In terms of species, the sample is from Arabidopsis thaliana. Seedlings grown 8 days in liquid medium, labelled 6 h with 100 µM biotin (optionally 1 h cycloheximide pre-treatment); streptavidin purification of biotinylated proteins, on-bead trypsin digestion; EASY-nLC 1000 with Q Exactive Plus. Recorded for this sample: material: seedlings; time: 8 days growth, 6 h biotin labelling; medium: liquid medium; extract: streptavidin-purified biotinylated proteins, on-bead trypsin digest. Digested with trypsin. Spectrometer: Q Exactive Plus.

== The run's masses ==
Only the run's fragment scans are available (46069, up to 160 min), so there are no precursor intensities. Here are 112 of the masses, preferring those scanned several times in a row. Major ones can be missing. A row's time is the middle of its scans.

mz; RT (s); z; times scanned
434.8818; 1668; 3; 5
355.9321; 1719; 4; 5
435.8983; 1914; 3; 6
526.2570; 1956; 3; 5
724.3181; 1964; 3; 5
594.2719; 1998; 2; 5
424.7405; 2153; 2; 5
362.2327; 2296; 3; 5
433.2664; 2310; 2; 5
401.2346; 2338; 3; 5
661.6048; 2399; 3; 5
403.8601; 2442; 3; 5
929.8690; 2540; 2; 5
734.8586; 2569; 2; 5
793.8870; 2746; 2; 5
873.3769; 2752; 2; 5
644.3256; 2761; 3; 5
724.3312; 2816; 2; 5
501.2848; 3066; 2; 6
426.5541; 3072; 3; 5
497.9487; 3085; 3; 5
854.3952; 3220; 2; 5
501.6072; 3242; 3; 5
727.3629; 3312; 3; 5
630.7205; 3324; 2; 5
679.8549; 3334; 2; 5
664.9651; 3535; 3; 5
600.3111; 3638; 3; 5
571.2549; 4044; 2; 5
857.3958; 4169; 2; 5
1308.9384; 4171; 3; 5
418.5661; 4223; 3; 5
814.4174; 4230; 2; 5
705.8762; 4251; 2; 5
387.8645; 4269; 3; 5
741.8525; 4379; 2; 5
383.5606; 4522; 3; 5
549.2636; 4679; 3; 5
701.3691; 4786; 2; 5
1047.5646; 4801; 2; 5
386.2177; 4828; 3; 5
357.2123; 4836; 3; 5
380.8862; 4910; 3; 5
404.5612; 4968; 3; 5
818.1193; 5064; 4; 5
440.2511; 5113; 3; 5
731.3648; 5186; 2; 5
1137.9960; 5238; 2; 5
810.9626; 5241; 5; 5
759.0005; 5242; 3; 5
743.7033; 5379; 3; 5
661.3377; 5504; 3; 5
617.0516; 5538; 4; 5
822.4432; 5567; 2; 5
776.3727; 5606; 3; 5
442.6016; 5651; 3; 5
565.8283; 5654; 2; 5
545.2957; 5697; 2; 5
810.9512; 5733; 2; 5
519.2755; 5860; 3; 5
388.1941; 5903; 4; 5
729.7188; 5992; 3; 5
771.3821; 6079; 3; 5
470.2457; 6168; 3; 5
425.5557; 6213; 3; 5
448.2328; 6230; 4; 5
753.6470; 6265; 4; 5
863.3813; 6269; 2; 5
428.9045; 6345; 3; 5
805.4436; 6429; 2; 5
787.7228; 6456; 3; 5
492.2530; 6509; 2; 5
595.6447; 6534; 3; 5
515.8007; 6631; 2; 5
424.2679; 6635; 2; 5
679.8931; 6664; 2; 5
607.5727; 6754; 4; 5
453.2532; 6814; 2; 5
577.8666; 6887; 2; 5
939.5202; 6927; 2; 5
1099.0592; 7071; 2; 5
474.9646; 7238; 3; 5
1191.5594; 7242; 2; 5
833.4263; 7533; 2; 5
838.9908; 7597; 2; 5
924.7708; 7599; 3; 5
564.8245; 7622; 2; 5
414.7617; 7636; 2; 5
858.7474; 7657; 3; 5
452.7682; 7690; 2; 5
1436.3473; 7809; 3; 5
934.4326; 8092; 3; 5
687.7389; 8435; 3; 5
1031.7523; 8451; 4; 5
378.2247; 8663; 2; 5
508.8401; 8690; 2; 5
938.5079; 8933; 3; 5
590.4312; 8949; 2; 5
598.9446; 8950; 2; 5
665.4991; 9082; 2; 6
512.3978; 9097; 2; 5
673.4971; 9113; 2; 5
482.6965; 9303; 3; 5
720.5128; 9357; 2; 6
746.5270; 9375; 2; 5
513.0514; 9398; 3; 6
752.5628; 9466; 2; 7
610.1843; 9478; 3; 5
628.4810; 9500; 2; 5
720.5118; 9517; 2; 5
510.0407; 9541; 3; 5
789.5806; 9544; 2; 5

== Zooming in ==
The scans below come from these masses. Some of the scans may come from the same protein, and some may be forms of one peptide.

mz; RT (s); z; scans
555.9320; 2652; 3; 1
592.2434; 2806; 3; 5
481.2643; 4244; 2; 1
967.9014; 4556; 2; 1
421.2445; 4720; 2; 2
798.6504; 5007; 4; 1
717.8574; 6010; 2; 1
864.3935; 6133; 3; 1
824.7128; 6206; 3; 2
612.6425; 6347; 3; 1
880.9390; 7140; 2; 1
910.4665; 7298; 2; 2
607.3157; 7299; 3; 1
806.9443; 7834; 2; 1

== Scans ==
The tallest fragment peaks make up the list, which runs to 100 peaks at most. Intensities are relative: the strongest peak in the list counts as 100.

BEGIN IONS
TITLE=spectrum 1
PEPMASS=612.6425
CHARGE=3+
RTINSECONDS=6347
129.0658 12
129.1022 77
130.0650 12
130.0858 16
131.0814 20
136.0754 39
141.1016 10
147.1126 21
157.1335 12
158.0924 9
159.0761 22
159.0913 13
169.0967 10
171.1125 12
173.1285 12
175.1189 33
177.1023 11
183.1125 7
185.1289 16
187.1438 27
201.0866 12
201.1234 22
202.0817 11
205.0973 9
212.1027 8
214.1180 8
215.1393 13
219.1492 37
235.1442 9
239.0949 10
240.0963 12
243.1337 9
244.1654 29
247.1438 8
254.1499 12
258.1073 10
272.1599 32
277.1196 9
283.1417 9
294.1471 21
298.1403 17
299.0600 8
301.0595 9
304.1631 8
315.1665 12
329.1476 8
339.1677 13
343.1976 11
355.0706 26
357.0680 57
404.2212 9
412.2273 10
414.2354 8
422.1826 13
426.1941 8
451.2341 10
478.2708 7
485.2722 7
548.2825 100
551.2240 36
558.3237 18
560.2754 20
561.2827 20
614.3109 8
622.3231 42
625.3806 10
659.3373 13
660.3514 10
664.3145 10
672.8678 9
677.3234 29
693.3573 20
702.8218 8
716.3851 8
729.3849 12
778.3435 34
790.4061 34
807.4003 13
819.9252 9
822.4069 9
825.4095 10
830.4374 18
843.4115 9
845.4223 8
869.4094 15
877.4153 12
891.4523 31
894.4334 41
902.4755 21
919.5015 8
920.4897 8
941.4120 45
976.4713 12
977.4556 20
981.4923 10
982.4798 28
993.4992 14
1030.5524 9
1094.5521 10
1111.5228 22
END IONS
Assigned peaks: 129.1022 = y1-H2O+, 130.0858 = y1-NH3+, 131.0814 = a2+, 147.1126 = y1+, 159.0761 = b2+, 214.1180 = int. AAA, 244.1654 = a3+, 254.1499 = b3-H2O+, 272.1599 = b3+, 277.1196 = y2-NH3+, 294.1471 = y2+, 329.1476 = int. AEQ, 343.1976 = b4+, 414.2354 = b5+, 478.2708 = y4+, 485.2722 = b6+, 558.3237 = y6-CH4SO+, 614.3109 = b7+, 622.3231 = y6+, 693.3573 = y7+, 807.4003 = y8+, 825.4095 = b9-H2O+, 830.4374 = y9-CH4SO+, 843.4115 = b9+, 877.4153 = y9-NH3+, 894.4334 = y9+, 976.4713 = y10-NH3+, 993.4992 = y10+, 1030.5524 = y11-CH4SO+, 1094.5521 = y11+
Best hit: SAIAAAEQTVSNAGSAIM(ox)K
Match confidence: confident, 99%
Runners-up: none in contention

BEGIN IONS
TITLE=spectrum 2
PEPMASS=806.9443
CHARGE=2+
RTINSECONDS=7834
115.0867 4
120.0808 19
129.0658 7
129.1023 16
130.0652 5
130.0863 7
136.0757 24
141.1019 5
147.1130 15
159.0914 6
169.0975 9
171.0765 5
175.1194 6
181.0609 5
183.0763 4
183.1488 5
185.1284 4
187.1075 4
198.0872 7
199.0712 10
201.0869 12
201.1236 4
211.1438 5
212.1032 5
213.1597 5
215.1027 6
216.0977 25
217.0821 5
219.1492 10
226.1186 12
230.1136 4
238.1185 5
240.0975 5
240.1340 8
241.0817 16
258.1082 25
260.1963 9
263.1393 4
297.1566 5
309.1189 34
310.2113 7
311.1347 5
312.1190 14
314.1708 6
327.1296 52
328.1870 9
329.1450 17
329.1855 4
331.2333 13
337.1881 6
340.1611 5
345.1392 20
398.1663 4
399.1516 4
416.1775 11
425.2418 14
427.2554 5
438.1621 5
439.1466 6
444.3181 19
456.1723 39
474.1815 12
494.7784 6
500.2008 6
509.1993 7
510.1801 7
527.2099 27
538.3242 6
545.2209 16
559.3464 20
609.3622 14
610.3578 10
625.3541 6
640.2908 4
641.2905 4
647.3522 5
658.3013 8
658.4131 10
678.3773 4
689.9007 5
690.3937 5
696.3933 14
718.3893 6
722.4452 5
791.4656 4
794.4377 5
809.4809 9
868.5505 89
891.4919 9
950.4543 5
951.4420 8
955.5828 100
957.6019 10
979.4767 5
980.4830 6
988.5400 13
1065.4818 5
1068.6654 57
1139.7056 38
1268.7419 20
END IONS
Assigned peaks: 129.1023 = y1-H2O+, 130.0863 = y1-NH3+, 147.1130 = y1+, 183.0763 = int. EA-H2O, 183.1488 = int. PL-CO, 185.1284 = int. AL, 187.1075 = int. VD-CO, 198.0872 = int. SQ-H2O, 199.0712 = b2-H2O+, 201.0869 = int. EA, 201.1236 = int. LS, 211.1438 = int. PL, 213.1597 = int. LV, 215.1027 = int. VD, 216.0977 = int. SQ, 217.0821 = b2+, 230.1136 = int. QE-CO, 240.0975 = int. QE-H2O, 258.1082 = int. QE, 260.1963 = y2+, 310.2113 = int. PLV, 311.1347 = int. QEA-H2O, 314.1708 = int. EAL, 327.1296 = b3-H2O+, 328.1870 = int. LVD, 329.1450 = int. QEA, 331.2333 = y3+, 345.1392 = b3+, 416.1775 = int. SQEA, 425.2418 = int. PLVD, 444.3181 = y4+, 456.1723 = b4-H2O+, 474.1815 = b4+, 527.2099 = b5-H2O+, 538.3242 = int. PLVDL, 545.2209 = b5+, 559.3464 = y5+, 609.3622 = int. PLVDLA, 640.2908 = b6-H2O+, 658.3013 = b6+, 658.4131 = y6+, 689.9007 = y13-H2O++, 690.3937 = y13-NH3++, 868.5505 = y8+, 955.5828 = y9+, 1068.6654 = y10+, 1139.7056 = y11+, 1268.7419 = y12+
Best hit: ESQEALSPLVDLALK
Match confidence: confident, 99%
Runners-up: none in contention

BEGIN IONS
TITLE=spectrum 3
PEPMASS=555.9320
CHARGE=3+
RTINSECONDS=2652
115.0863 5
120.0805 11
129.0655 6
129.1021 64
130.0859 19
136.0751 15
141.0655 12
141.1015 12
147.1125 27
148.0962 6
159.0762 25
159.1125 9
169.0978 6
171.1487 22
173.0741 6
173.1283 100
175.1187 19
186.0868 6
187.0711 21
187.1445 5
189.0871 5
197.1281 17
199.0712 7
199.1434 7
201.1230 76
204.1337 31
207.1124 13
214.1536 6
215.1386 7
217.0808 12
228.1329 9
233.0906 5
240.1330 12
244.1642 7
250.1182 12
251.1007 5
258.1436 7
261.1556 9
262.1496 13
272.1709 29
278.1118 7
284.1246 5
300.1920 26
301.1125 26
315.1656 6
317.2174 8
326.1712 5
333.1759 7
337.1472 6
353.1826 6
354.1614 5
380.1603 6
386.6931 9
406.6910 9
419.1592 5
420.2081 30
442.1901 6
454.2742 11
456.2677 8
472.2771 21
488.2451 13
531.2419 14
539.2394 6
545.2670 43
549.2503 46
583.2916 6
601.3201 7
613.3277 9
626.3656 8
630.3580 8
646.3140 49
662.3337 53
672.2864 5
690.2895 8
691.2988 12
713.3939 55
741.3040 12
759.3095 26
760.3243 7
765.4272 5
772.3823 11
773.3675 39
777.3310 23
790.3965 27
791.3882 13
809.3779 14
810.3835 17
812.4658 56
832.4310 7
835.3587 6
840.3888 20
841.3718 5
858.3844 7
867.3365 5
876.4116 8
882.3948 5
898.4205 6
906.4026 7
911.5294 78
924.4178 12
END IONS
Assigned peaks: 129.1021 = y1-H2O+, 130.0859 = y1-NH3+, 147.1125 = y1+, 204.1337 = y2+, 240.1330 = b2-H2O+, 258.1436 = b2+, 315.1656 = y3-H2O+, 333.1759 = y3+, 380.1603 = b7-H2O++, 386.6931 = y7-H2O++, 420.2081 = y4+, 531.2419 = y5-H2O+, 549.2503 = y5+, 662.3337 = y6+, 672.2864 = b6-H2O+, 690.2895 = b6+, 759.3095 = b7-H2O+, 772.3823 = y7-H2O+, 773.3675 = y7-NH3+, 777.3310 = b7+, 790.3965 = y7+, 858.3844 = b8-H2O+
Best hit: EKDTTDSVQIESEGK
Match confidence: confident, 99%
Runners-up: none in contention
Likely co-fragmented peptide: DANYTGPESR (2+, m/z 555.25): 175.1187 = y1+, 187.0711 = b2+, 262.1496 = y2+, 301.1125 = b3+, 488.2451 = y4+, 545.2670 = y5+, 646.3140 = y6+, 809.3779 = y7+

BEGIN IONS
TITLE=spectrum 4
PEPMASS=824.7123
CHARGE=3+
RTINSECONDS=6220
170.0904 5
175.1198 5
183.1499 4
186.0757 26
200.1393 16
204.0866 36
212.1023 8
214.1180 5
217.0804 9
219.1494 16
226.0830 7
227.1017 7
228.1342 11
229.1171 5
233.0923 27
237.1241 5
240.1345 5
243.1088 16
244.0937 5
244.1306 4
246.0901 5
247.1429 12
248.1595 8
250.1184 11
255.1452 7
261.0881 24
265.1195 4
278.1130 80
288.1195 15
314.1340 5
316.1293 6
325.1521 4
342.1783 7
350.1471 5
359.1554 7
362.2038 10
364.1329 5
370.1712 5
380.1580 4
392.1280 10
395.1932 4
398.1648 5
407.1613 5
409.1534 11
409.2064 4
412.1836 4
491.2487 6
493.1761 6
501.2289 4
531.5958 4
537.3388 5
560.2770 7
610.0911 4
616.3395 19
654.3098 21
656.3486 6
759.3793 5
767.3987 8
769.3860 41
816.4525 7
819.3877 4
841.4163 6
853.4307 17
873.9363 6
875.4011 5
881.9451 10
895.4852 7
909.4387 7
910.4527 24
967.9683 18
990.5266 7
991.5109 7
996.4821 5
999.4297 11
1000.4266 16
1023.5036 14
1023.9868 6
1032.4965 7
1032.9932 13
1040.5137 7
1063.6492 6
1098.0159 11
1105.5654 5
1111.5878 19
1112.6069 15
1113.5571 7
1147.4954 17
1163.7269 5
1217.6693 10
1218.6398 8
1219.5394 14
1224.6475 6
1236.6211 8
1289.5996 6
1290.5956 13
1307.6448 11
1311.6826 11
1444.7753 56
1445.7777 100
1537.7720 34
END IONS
Assigned peaks: 212.1023 = int. GGP, 237.1241 = y4-H2O++, 248.1595 = y2+, 250.1184 = a2+, 261.0881 = b2-NH3+, 278.1130 = b2+, 314.1340 = int. PES, 362.2038 = y3+, 392.1280 = b3-NH3+, 395.1932 = int. PAPE, 409.1534 = b3+, 491.2487 = y4+, 654.3098 = y5+, 656.3486 = y11++, 767.3987 = y6+, 769.3860 = y13++, 853.4307 = y15++, 881.9451 = y16++, 895.4852 = y7+, 910.4527 = y17++, 967.9683 = y18++, 1023.9868 = y19-NH3++, 1032.4965 = y19++, 1032.9932 = y19++ isotope, 1098.0159 = y20++, 1224.6475 = y10+, 1311.6826 = y11+, 1537.7720 = y13+
Best hit: YNMEN(deam)GGPAPESITDKIYENTK
Match confidence: confident, 99%
Runners-up: none in contention

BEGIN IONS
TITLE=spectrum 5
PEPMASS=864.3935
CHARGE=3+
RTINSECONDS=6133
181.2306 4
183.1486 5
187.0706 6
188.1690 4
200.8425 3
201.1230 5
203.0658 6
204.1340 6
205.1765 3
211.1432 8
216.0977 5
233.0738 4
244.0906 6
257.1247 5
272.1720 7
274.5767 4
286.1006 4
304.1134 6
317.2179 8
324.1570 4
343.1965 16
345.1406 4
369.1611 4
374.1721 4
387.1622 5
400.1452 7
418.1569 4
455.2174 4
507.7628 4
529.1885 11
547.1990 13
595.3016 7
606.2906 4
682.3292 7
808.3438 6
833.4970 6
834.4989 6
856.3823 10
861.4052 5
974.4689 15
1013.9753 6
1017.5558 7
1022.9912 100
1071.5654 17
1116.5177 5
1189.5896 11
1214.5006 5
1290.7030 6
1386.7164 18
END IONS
Assigned peaks: 187.0706 = int. GE, 203.0658 = b2+, 204.1340 = y2+, 216.0977 = int. TGG, 244.0906 = int. GGE, 286.1006 = b3-H2O+, 304.1134 = b3+, 317.2179 = y3+, 324.1570 = int. EPP, 345.1406 = int. TGGE, 374.1721 = int. PEF, 400.1452 = b5-H2O+, 418.1569 = b5+, 529.1885 = b6-H2O+, 547.1990 = b6+, 595.3016 = y11++, 974.4689 = y19++, 1013.9753 = y20-H2O++, 1017.5558 = y9+, 1022.9912 = y20++, 1189.5896 = y11+
Best hit: SDTGGEPPEFGAAADGDADRNMILGK
Match confidence: probable, 90%
Runners-up: none in contention

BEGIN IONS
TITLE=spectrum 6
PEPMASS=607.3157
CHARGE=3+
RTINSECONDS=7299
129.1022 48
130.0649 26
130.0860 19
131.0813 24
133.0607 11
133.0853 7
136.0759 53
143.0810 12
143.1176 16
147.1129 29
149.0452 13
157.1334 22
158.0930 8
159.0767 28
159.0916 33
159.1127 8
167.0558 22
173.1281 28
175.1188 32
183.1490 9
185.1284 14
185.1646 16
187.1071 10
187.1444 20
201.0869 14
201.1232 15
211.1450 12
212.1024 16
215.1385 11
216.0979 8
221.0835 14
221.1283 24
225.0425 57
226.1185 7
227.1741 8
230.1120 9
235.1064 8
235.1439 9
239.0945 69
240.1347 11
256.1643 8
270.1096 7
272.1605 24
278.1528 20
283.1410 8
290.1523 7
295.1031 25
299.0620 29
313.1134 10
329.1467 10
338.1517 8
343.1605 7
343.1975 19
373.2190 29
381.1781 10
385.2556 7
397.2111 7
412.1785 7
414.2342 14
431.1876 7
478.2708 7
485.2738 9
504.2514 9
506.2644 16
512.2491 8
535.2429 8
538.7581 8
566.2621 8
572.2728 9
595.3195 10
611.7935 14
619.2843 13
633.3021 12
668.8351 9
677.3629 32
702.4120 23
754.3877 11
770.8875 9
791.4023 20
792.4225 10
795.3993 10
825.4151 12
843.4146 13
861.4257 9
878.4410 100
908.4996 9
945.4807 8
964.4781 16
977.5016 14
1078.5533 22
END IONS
Against scan 1, the neutral mass is about 15.98 Da lighter. Shared peaks include scan 1's b2+, b3+, b4+, b5+, b6+, b9+ and y1+. Moved by the same mass: that scan's y7+ to 677.3629, y8+ to 791.4023, y9+ to 878.4410, y10+ to 977.5016, y11+ to 1078.5533.
Assigned peaks: 129.1022 = y1-H2O+, 130.0860 = y1-NH3+, 131.0813 = a2+, 147.1129 = y1+, 159.0767 = b2+, 216.0979 = int. AGS, 256.1643 = int. AIA, 272.1605 = b3+, 278.1528 = y2+, 329.1467 = int. AEQ, 343.1605 = int. AAAE, 343.1975 = b4+, 414.2342 = b5+, 485.2738 = b6+, 677.3629 = y7+, 791.4023 = y8+, 825.4151 = b9-H2O+, 843.4146 = b9+, 878.4410 = y9+, 977.5016 = y10+, 1078.5533 = y11+
Best hit: SAIAAAEQTVSNAGSAIMK
Match confidence: probable, 90%
Runners-up: none in contention

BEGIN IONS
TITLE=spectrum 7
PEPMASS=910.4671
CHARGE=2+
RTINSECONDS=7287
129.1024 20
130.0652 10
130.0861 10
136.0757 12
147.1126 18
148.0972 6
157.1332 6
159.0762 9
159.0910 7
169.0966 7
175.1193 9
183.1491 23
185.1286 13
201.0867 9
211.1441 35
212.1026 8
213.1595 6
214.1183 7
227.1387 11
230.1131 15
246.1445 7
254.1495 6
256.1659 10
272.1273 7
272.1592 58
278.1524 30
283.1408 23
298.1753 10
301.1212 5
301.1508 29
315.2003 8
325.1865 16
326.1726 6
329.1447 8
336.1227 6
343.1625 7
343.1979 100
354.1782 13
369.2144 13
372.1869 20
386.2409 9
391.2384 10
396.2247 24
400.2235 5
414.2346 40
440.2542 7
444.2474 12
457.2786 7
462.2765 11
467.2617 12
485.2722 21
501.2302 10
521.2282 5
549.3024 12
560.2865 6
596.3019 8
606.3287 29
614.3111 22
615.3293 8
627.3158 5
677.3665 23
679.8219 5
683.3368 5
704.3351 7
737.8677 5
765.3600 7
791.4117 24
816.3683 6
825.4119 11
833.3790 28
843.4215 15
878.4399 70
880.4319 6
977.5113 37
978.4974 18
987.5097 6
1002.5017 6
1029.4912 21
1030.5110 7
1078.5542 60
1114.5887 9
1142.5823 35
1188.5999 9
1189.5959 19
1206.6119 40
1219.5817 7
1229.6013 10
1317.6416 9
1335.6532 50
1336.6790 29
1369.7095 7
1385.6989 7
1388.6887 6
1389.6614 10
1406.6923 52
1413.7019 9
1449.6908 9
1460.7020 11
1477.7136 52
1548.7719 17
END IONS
Same neutral mass as scan 6, in a different charge state and at about the same time. Shared peaks include scan 6's b9+, y1+, y2+, y7+, y8+, y9+, y10+ and y11+.
Assigned peaks: 129.1024 = y1-H2O+, 130.0861 = y1-NH3+, 147.1126 = y1+, 157.1332 = int. AI-CO, 159.0762 = b2+, 185.1286 = int. AI, 201.0867 = int. AE, 212.1026 = int. QT-H2O, 214.1183 = int. AAA, 230.1131 = int. QT, 254.1495 = b3-H2O+, 256.1659 = int. AIA, 272.1592 = b3+, 278.1524 = y2+, 283.1408 = int. VSN-H2O, 301.1508 = int. VSN, 315.2003 = a4+, 325.1865 = b4-H2O+, 329.1447 = int. AEQ, 343.1625 = int. AAAE, 343.1979 = b4+, 372.1869 = int. VSNA, 386.2409 = a5+, 391.2384 = y3+, 396.2247 = b5-H2O+, 414.2346 = b5+, 457.2786 = a6+, 462.2765 = y4+, 467.2617 = b6-H2O+, 485.2722 = b6+, 549.3024 = y5+, 596.3019 = b7-H2O+, 606.3287 = y6+, 614.3111 = b7+, 677.3665 = y7+, 791.4117 = y8+, 825.4119 = b9-H2O+, 843.4215 = b9+, 878.4399 = y9+, 977.5113 = y10+, 1078.5542 = y11+, 1188.5999 = y12-H2O+, 1189.5959 = y12-NH3+, 1206.6119 = y12+, 1317.6416 = y13-H2O+, 1335.6532 = y13+, 1388.6887 = y14-H2O+, 1389.6614 = y14-NH3+, 1406.6923 = y14+, 1460.7020 = y15-NH3+, 1477.7136 = y15+, 1548.7719 = y16+
Best hit: SAIAAAEQTVSNAGSAIMK
Match confidence: confident, 99%
Runners-up: none in contention

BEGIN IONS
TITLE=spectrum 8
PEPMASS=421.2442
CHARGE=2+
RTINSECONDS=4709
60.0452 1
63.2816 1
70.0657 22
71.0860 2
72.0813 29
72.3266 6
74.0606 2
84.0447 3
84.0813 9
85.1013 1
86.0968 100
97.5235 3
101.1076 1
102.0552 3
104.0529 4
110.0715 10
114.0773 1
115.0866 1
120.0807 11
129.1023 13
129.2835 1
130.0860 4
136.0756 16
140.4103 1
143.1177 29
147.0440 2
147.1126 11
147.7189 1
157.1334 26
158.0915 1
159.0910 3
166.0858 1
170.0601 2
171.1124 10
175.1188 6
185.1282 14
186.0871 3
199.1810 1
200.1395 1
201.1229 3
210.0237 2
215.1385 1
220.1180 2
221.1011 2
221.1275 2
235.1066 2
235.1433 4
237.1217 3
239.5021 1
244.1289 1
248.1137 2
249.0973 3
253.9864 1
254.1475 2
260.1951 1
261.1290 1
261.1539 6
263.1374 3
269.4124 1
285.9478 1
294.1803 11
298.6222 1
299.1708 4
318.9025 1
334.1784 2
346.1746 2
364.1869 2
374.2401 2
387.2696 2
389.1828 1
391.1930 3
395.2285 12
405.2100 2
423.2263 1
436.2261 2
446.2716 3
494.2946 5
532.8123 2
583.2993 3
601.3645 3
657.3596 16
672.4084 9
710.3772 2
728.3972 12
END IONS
Assigned peaks: 72.0813 = immonium V, 74.0606 = immonium T, 84.0813 = immonium K-NH3, 86.0968 = immonium L/I, 101.1076 = immonium K, 120.0807 = immonium F, 129.1023 = y1-H2O+, 130.0860 = y1-NH3+, 136.0756 = immonium Y, 147.1126 = y1+, 157.1334 = a2+, 185.1282 = b2+, 201.1229 = int. VT, 235.1066 = int. AY, 235.1433 = int. YV-CO, 263.1374 = int. YV, 294.1803 = y2+, 334.1784 = int. AYV, 346.1746 = int. YVT-H2O, 364.1869 = int. YVT, 395.2285 = y3+, 494.2946 = y4+, 657.3596 = y5+, 728.3972 = y6+
Best hit: LAYVTFK
Match confidence: confident, 99%
Runners-up: none in contention

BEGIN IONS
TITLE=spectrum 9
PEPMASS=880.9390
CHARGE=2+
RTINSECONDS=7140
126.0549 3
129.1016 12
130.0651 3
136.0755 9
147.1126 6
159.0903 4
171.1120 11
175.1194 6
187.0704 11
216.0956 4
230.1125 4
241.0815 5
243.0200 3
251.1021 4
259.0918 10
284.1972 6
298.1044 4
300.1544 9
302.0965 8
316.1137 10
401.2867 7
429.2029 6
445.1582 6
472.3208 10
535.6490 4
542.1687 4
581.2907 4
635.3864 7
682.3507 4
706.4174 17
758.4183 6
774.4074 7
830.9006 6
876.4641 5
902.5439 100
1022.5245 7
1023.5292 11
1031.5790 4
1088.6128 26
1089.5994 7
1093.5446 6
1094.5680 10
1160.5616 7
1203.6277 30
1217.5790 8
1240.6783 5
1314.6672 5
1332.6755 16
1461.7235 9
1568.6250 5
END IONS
Assigned peaks: 136.0755 = immonium Y, 171.1120 = b2+, 175.1194 = y1+, 187.0704 = int. GE, 241.0815 = int. EE-H2O, 259.0918 = int. EE, 298.1044 = int. GEE-H2O, 300.1544 = b3+, 302.0965 = int. EDG, 316.1137 = int. GEE, 401.2867 = y3+, 429.2029 = b4+, 445.1582 = int. GEEE, 472.3208 = y4+, 635.3864 = y5+, 706.4174 = y6+, 902.5439 = y8+, 1031.5790 = y9+, 1088.6128 = y10+, 1203.6277 = y11+, 1314.6672 = y12-H2O+, 1332.6755 = y12+, 1461.7235 = y13+
Best hit: IGEEEDGEPVAYALLR
Match confidence: confident, 99%
Runners-up: none in contention

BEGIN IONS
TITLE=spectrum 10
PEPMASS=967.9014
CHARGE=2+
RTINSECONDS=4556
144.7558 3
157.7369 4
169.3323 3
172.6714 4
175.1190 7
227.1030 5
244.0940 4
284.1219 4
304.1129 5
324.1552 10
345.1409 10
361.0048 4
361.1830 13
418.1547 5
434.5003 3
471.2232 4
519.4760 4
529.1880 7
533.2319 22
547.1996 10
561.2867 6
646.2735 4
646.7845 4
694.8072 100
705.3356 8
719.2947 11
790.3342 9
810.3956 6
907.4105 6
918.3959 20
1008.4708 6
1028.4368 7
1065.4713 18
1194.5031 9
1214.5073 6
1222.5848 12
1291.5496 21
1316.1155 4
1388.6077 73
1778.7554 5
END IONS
Relative to scan 5, this peptide measures about 656.37 Da lighter. The peaks in common include scan 5's b3+, b5+ and b6+. Shifted by that mass, divided by the ion's charge: scan 5's y9+ to 361.1830 (y3+ here), y11+ to 533.2319 (y5+ here), y20++ to 694.8072 (y14++ here).
Assigned peaks: 175.1190 = y1+, 227.1030 = int. EP, 244.0940 = int. GGE, 284.1219 = int. GEP, 304.1129 = b3+, 324.1552 = int. EPP, 345.1409 = int. TGGE, 361.1830 = y3+, 418.1547 = b5+, 471.2232 = int. PPEF, 529.1880 = b6-H2O+, 533.2319 = y5+, 547.1996 = b6+, 694.8072 = y14++, 719.2947 = y7+, 790.3342 = y8+, 918.3959 = y10+, 1194.5031 = y12+, 1291.5496 = y13+, 1388.6077 = y14+
Best hit: SDTGGEPPEFGAAADGDADR
Match confidence: confident, 99%
Runners-up: none in contention

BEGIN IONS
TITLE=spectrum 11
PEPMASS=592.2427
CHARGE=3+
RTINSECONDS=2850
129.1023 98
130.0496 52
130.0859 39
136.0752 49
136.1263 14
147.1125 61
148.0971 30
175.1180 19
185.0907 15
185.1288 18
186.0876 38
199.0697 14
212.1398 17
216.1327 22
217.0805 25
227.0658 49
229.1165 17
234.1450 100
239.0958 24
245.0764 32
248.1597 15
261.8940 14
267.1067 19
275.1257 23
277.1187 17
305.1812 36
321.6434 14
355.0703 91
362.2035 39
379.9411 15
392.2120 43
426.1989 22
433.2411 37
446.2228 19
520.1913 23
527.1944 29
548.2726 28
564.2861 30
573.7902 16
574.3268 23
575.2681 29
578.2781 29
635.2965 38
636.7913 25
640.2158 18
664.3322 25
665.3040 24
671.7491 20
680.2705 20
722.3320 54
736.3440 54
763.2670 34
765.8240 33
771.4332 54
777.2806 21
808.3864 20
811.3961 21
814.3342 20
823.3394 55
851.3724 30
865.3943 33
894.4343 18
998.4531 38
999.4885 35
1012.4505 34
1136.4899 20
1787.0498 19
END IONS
Assigned peaks: 129.1023 = y1-H2O+, 130.0496 = b1+, 130.0859 = y1-NH3+, 147.1125 = y1+, 216.1327 = y2-H2O+, 217.0805 = a2+, 227.0658 = b2-H2O+, 234.1450 = y2+, 245.0764 = b2+, 267.1067 = int. EH, 275.1257 = int. HH, 277.1187 = int. FE, 305.1812 = y3+, 362.2035 = y4+, 433.2411 = y5+, 527.1944 = b8++, 548.2726 = y6+, 635.2965 = y7+, 636.7913 = y12++, 640.2158 = b5+, 671.7491 = b11++, 722.3320 = y8+, 765.8240 = y14++, 777.2806 = b6+, 814.3342 = y15-H2O++, 823.3394 = y15++, 851.3724 = y9+, 998.4531 = y10+
Best hit: (ac)-SDEEHHFESSDAGASK
Match confidence: confident, 99%
Runners-up: none in contention

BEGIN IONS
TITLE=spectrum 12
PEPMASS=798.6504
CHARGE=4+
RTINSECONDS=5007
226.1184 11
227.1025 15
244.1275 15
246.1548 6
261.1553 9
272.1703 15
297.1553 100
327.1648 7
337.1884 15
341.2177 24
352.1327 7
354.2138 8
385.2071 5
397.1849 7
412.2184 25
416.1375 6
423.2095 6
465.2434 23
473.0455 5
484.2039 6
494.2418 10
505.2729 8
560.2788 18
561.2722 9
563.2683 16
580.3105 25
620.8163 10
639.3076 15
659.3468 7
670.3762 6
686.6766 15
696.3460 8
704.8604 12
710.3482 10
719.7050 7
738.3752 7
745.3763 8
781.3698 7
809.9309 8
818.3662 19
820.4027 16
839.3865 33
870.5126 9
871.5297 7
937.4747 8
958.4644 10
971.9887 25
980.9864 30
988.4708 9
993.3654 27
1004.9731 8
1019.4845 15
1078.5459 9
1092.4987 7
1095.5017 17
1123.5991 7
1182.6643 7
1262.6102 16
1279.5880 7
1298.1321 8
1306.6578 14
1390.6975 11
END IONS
Assigned peaks: 226.1184 = b2-H2O+, 227.1025 = b2-NH3+, 244.1275 = b2+, 297.1553 = y3-H2O+, 327.1648 = int. ASAP, 337.1884 = int. APAP, 412.2184 = y4+, 465.2434 = int. PAPAQ, 494.2418 = int. PPPMA, 580.3105 = y6+, 686.6766 = b18+++, 710.3482 = b6+, 738.3752 = y8+, 745.3763 = b13++, 839.3865 = b7+, 937.4747 = b16++, 971.9887 = b17-H2O++, 980.9864 = b17++, 1019.4845 = y11-H2O+, 1262.6102 = b11-NH3+, 1298.1321 = b24-NH3++, 1306.6578 = b24++, 1390.6975 = b26++
Best hit: KDSEHLEPQSKPLQQQSPPPMASAPAPAQP
Match confidence: probable, 90%
Runners-up: none in contention

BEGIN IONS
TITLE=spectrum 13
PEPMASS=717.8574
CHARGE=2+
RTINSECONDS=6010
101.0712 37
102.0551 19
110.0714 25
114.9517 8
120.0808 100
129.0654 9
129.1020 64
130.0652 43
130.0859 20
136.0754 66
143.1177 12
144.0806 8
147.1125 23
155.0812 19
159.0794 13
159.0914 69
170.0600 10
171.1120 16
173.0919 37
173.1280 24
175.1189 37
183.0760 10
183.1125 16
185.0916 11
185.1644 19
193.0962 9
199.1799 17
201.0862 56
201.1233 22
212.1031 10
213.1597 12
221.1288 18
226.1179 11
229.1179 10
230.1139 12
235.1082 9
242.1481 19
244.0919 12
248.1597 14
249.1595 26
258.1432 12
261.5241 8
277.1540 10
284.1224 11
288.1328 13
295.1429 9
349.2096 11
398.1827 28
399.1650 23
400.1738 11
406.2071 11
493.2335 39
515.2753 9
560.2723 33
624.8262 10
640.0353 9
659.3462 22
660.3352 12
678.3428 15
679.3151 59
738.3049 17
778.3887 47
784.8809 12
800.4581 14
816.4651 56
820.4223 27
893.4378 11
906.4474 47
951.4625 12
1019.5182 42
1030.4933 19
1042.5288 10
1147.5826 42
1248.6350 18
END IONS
Assigned peaks: 101.0712 = immonium Q, 159.0914 = immonium W, 175.1189 = y1+, 288.1328 = b2+, 398.1827 = b3-H2O+, 399.1650 = b3-NH3+, 406.2071 = y4+, 493.2335 = y5+, 624.8262 = y11++, 679.3151 = y6+, 778.3887 = y7+, 906.4474 = y8+, 1019.5182 = y9+, 1147.5826 = y10+, 1248.6350 = y11+
Best hit: WTQLQVWSSGSR
Match confidence: confident, 99%
Runners-up: none in contention

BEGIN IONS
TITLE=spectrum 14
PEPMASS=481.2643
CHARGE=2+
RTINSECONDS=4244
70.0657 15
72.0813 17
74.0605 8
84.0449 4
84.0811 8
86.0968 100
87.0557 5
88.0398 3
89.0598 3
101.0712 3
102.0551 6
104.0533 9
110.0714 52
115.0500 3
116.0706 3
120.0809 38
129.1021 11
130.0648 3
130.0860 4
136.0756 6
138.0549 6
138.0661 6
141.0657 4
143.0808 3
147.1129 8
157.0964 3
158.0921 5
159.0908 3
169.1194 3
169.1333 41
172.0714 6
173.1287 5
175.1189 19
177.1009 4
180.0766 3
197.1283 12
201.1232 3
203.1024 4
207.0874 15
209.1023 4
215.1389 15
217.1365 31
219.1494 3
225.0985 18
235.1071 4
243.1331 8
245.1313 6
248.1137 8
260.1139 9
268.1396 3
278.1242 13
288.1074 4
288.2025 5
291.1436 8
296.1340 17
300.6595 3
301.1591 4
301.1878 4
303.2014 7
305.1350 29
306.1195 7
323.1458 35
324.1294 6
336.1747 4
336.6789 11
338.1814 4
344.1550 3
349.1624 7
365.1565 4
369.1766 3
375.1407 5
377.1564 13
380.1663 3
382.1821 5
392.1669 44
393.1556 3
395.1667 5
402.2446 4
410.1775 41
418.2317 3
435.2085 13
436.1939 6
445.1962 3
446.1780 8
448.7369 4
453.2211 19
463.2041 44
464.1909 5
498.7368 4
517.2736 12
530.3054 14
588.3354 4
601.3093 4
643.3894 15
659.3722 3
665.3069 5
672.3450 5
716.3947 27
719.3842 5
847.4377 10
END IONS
Assigned peaks: 72.0813 = immonium V, 84.0811 = immonium K-NH3, 86.0968 = immonium L/I, 88.0398 = immonium D, 104.0533 = immonium M, 129.1021 = y1-H2O+, 130.0860 = y1-NH3+, 147.1129 = y1+, 217.1365 = a2+, 245.1313 = b2+, 303.2014 = y3+, 418.2317 = y4+, 588.3354 = y6+, 659.3722 = y7+, 716.3947 = y8+, 847.4377 = y9+
Best hit: LMGAGLDGVK via the M+1 peak
Match confidence: probable, 85%
Runners-up: GGGFINQIR - unlikely, 10%

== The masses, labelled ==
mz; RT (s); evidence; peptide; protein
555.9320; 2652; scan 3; EKDTTDSVQIESEGK; IQD28
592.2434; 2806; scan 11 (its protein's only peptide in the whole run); (ac)-SDEEHHFESSDAGASK; ELF5A-1 (rests on one peptide)
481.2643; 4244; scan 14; LMGAGLDGVK via the M+1 peak; -
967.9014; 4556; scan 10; SDTGGEPPEFGAAADGDADR; At1g23190
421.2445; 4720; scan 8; LAYVTFK; Uncharacterized protein AT4g17720 (O23612)
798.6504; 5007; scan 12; KDSEHLEPQSKPLQQQSPPPMASAPAPAQP; Uncharacterized protein AT4g17720 (O23612)
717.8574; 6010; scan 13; WTQLQVWSSGSR; IQD28
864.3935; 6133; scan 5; SDTGGEPPEFGAAADGDADRNMILGK; At1g23190
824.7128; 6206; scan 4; YNMEN(deam)GGPAPESITDKIYENTK; At1g23190 (or a close relative)
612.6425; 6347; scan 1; SAIAAAEQTVSNAGSAIM(ox)K; Uncharacterized protein AT4g17720 (O23612)
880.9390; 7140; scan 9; IGEEEDGEPVAYALLR; ZW10
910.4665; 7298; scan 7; SAIAAAEQTVSNAGSAIMK; Uncharacterized protein AT4g17720 (O23612)
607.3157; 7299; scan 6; SAIAAAEQTVSNAGSAIMK; Uncharacterized protein AT4g17720 (O23612)
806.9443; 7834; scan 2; ESQEALSPLVDLALK; At1g23190

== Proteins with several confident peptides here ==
- Scans 1, 6, 7, 8 and 12: 3 peptides of Uncharacterized protein AT4g17720 (dl4895c, O23612). These scans cover residues 52-58, 194-212 and 292-321 of its 321 residues.
- Scans 2, 4, 5 and 10: 4 peptides of Probable phosphoglucomutase, cytoplasmic 1 (At1g23190, O49299). These scans cover residues 137-158, 285-310 and 552-566 of its 583 residues. 1 of the peptides could also come from a close relative.
- Scans 3 and 13: 2 peptides of Protein IQ-DOMAIN 28 (IQD28, Q8GZ87). These scans cover residues 228-239 and 396-410 of its 664 residues.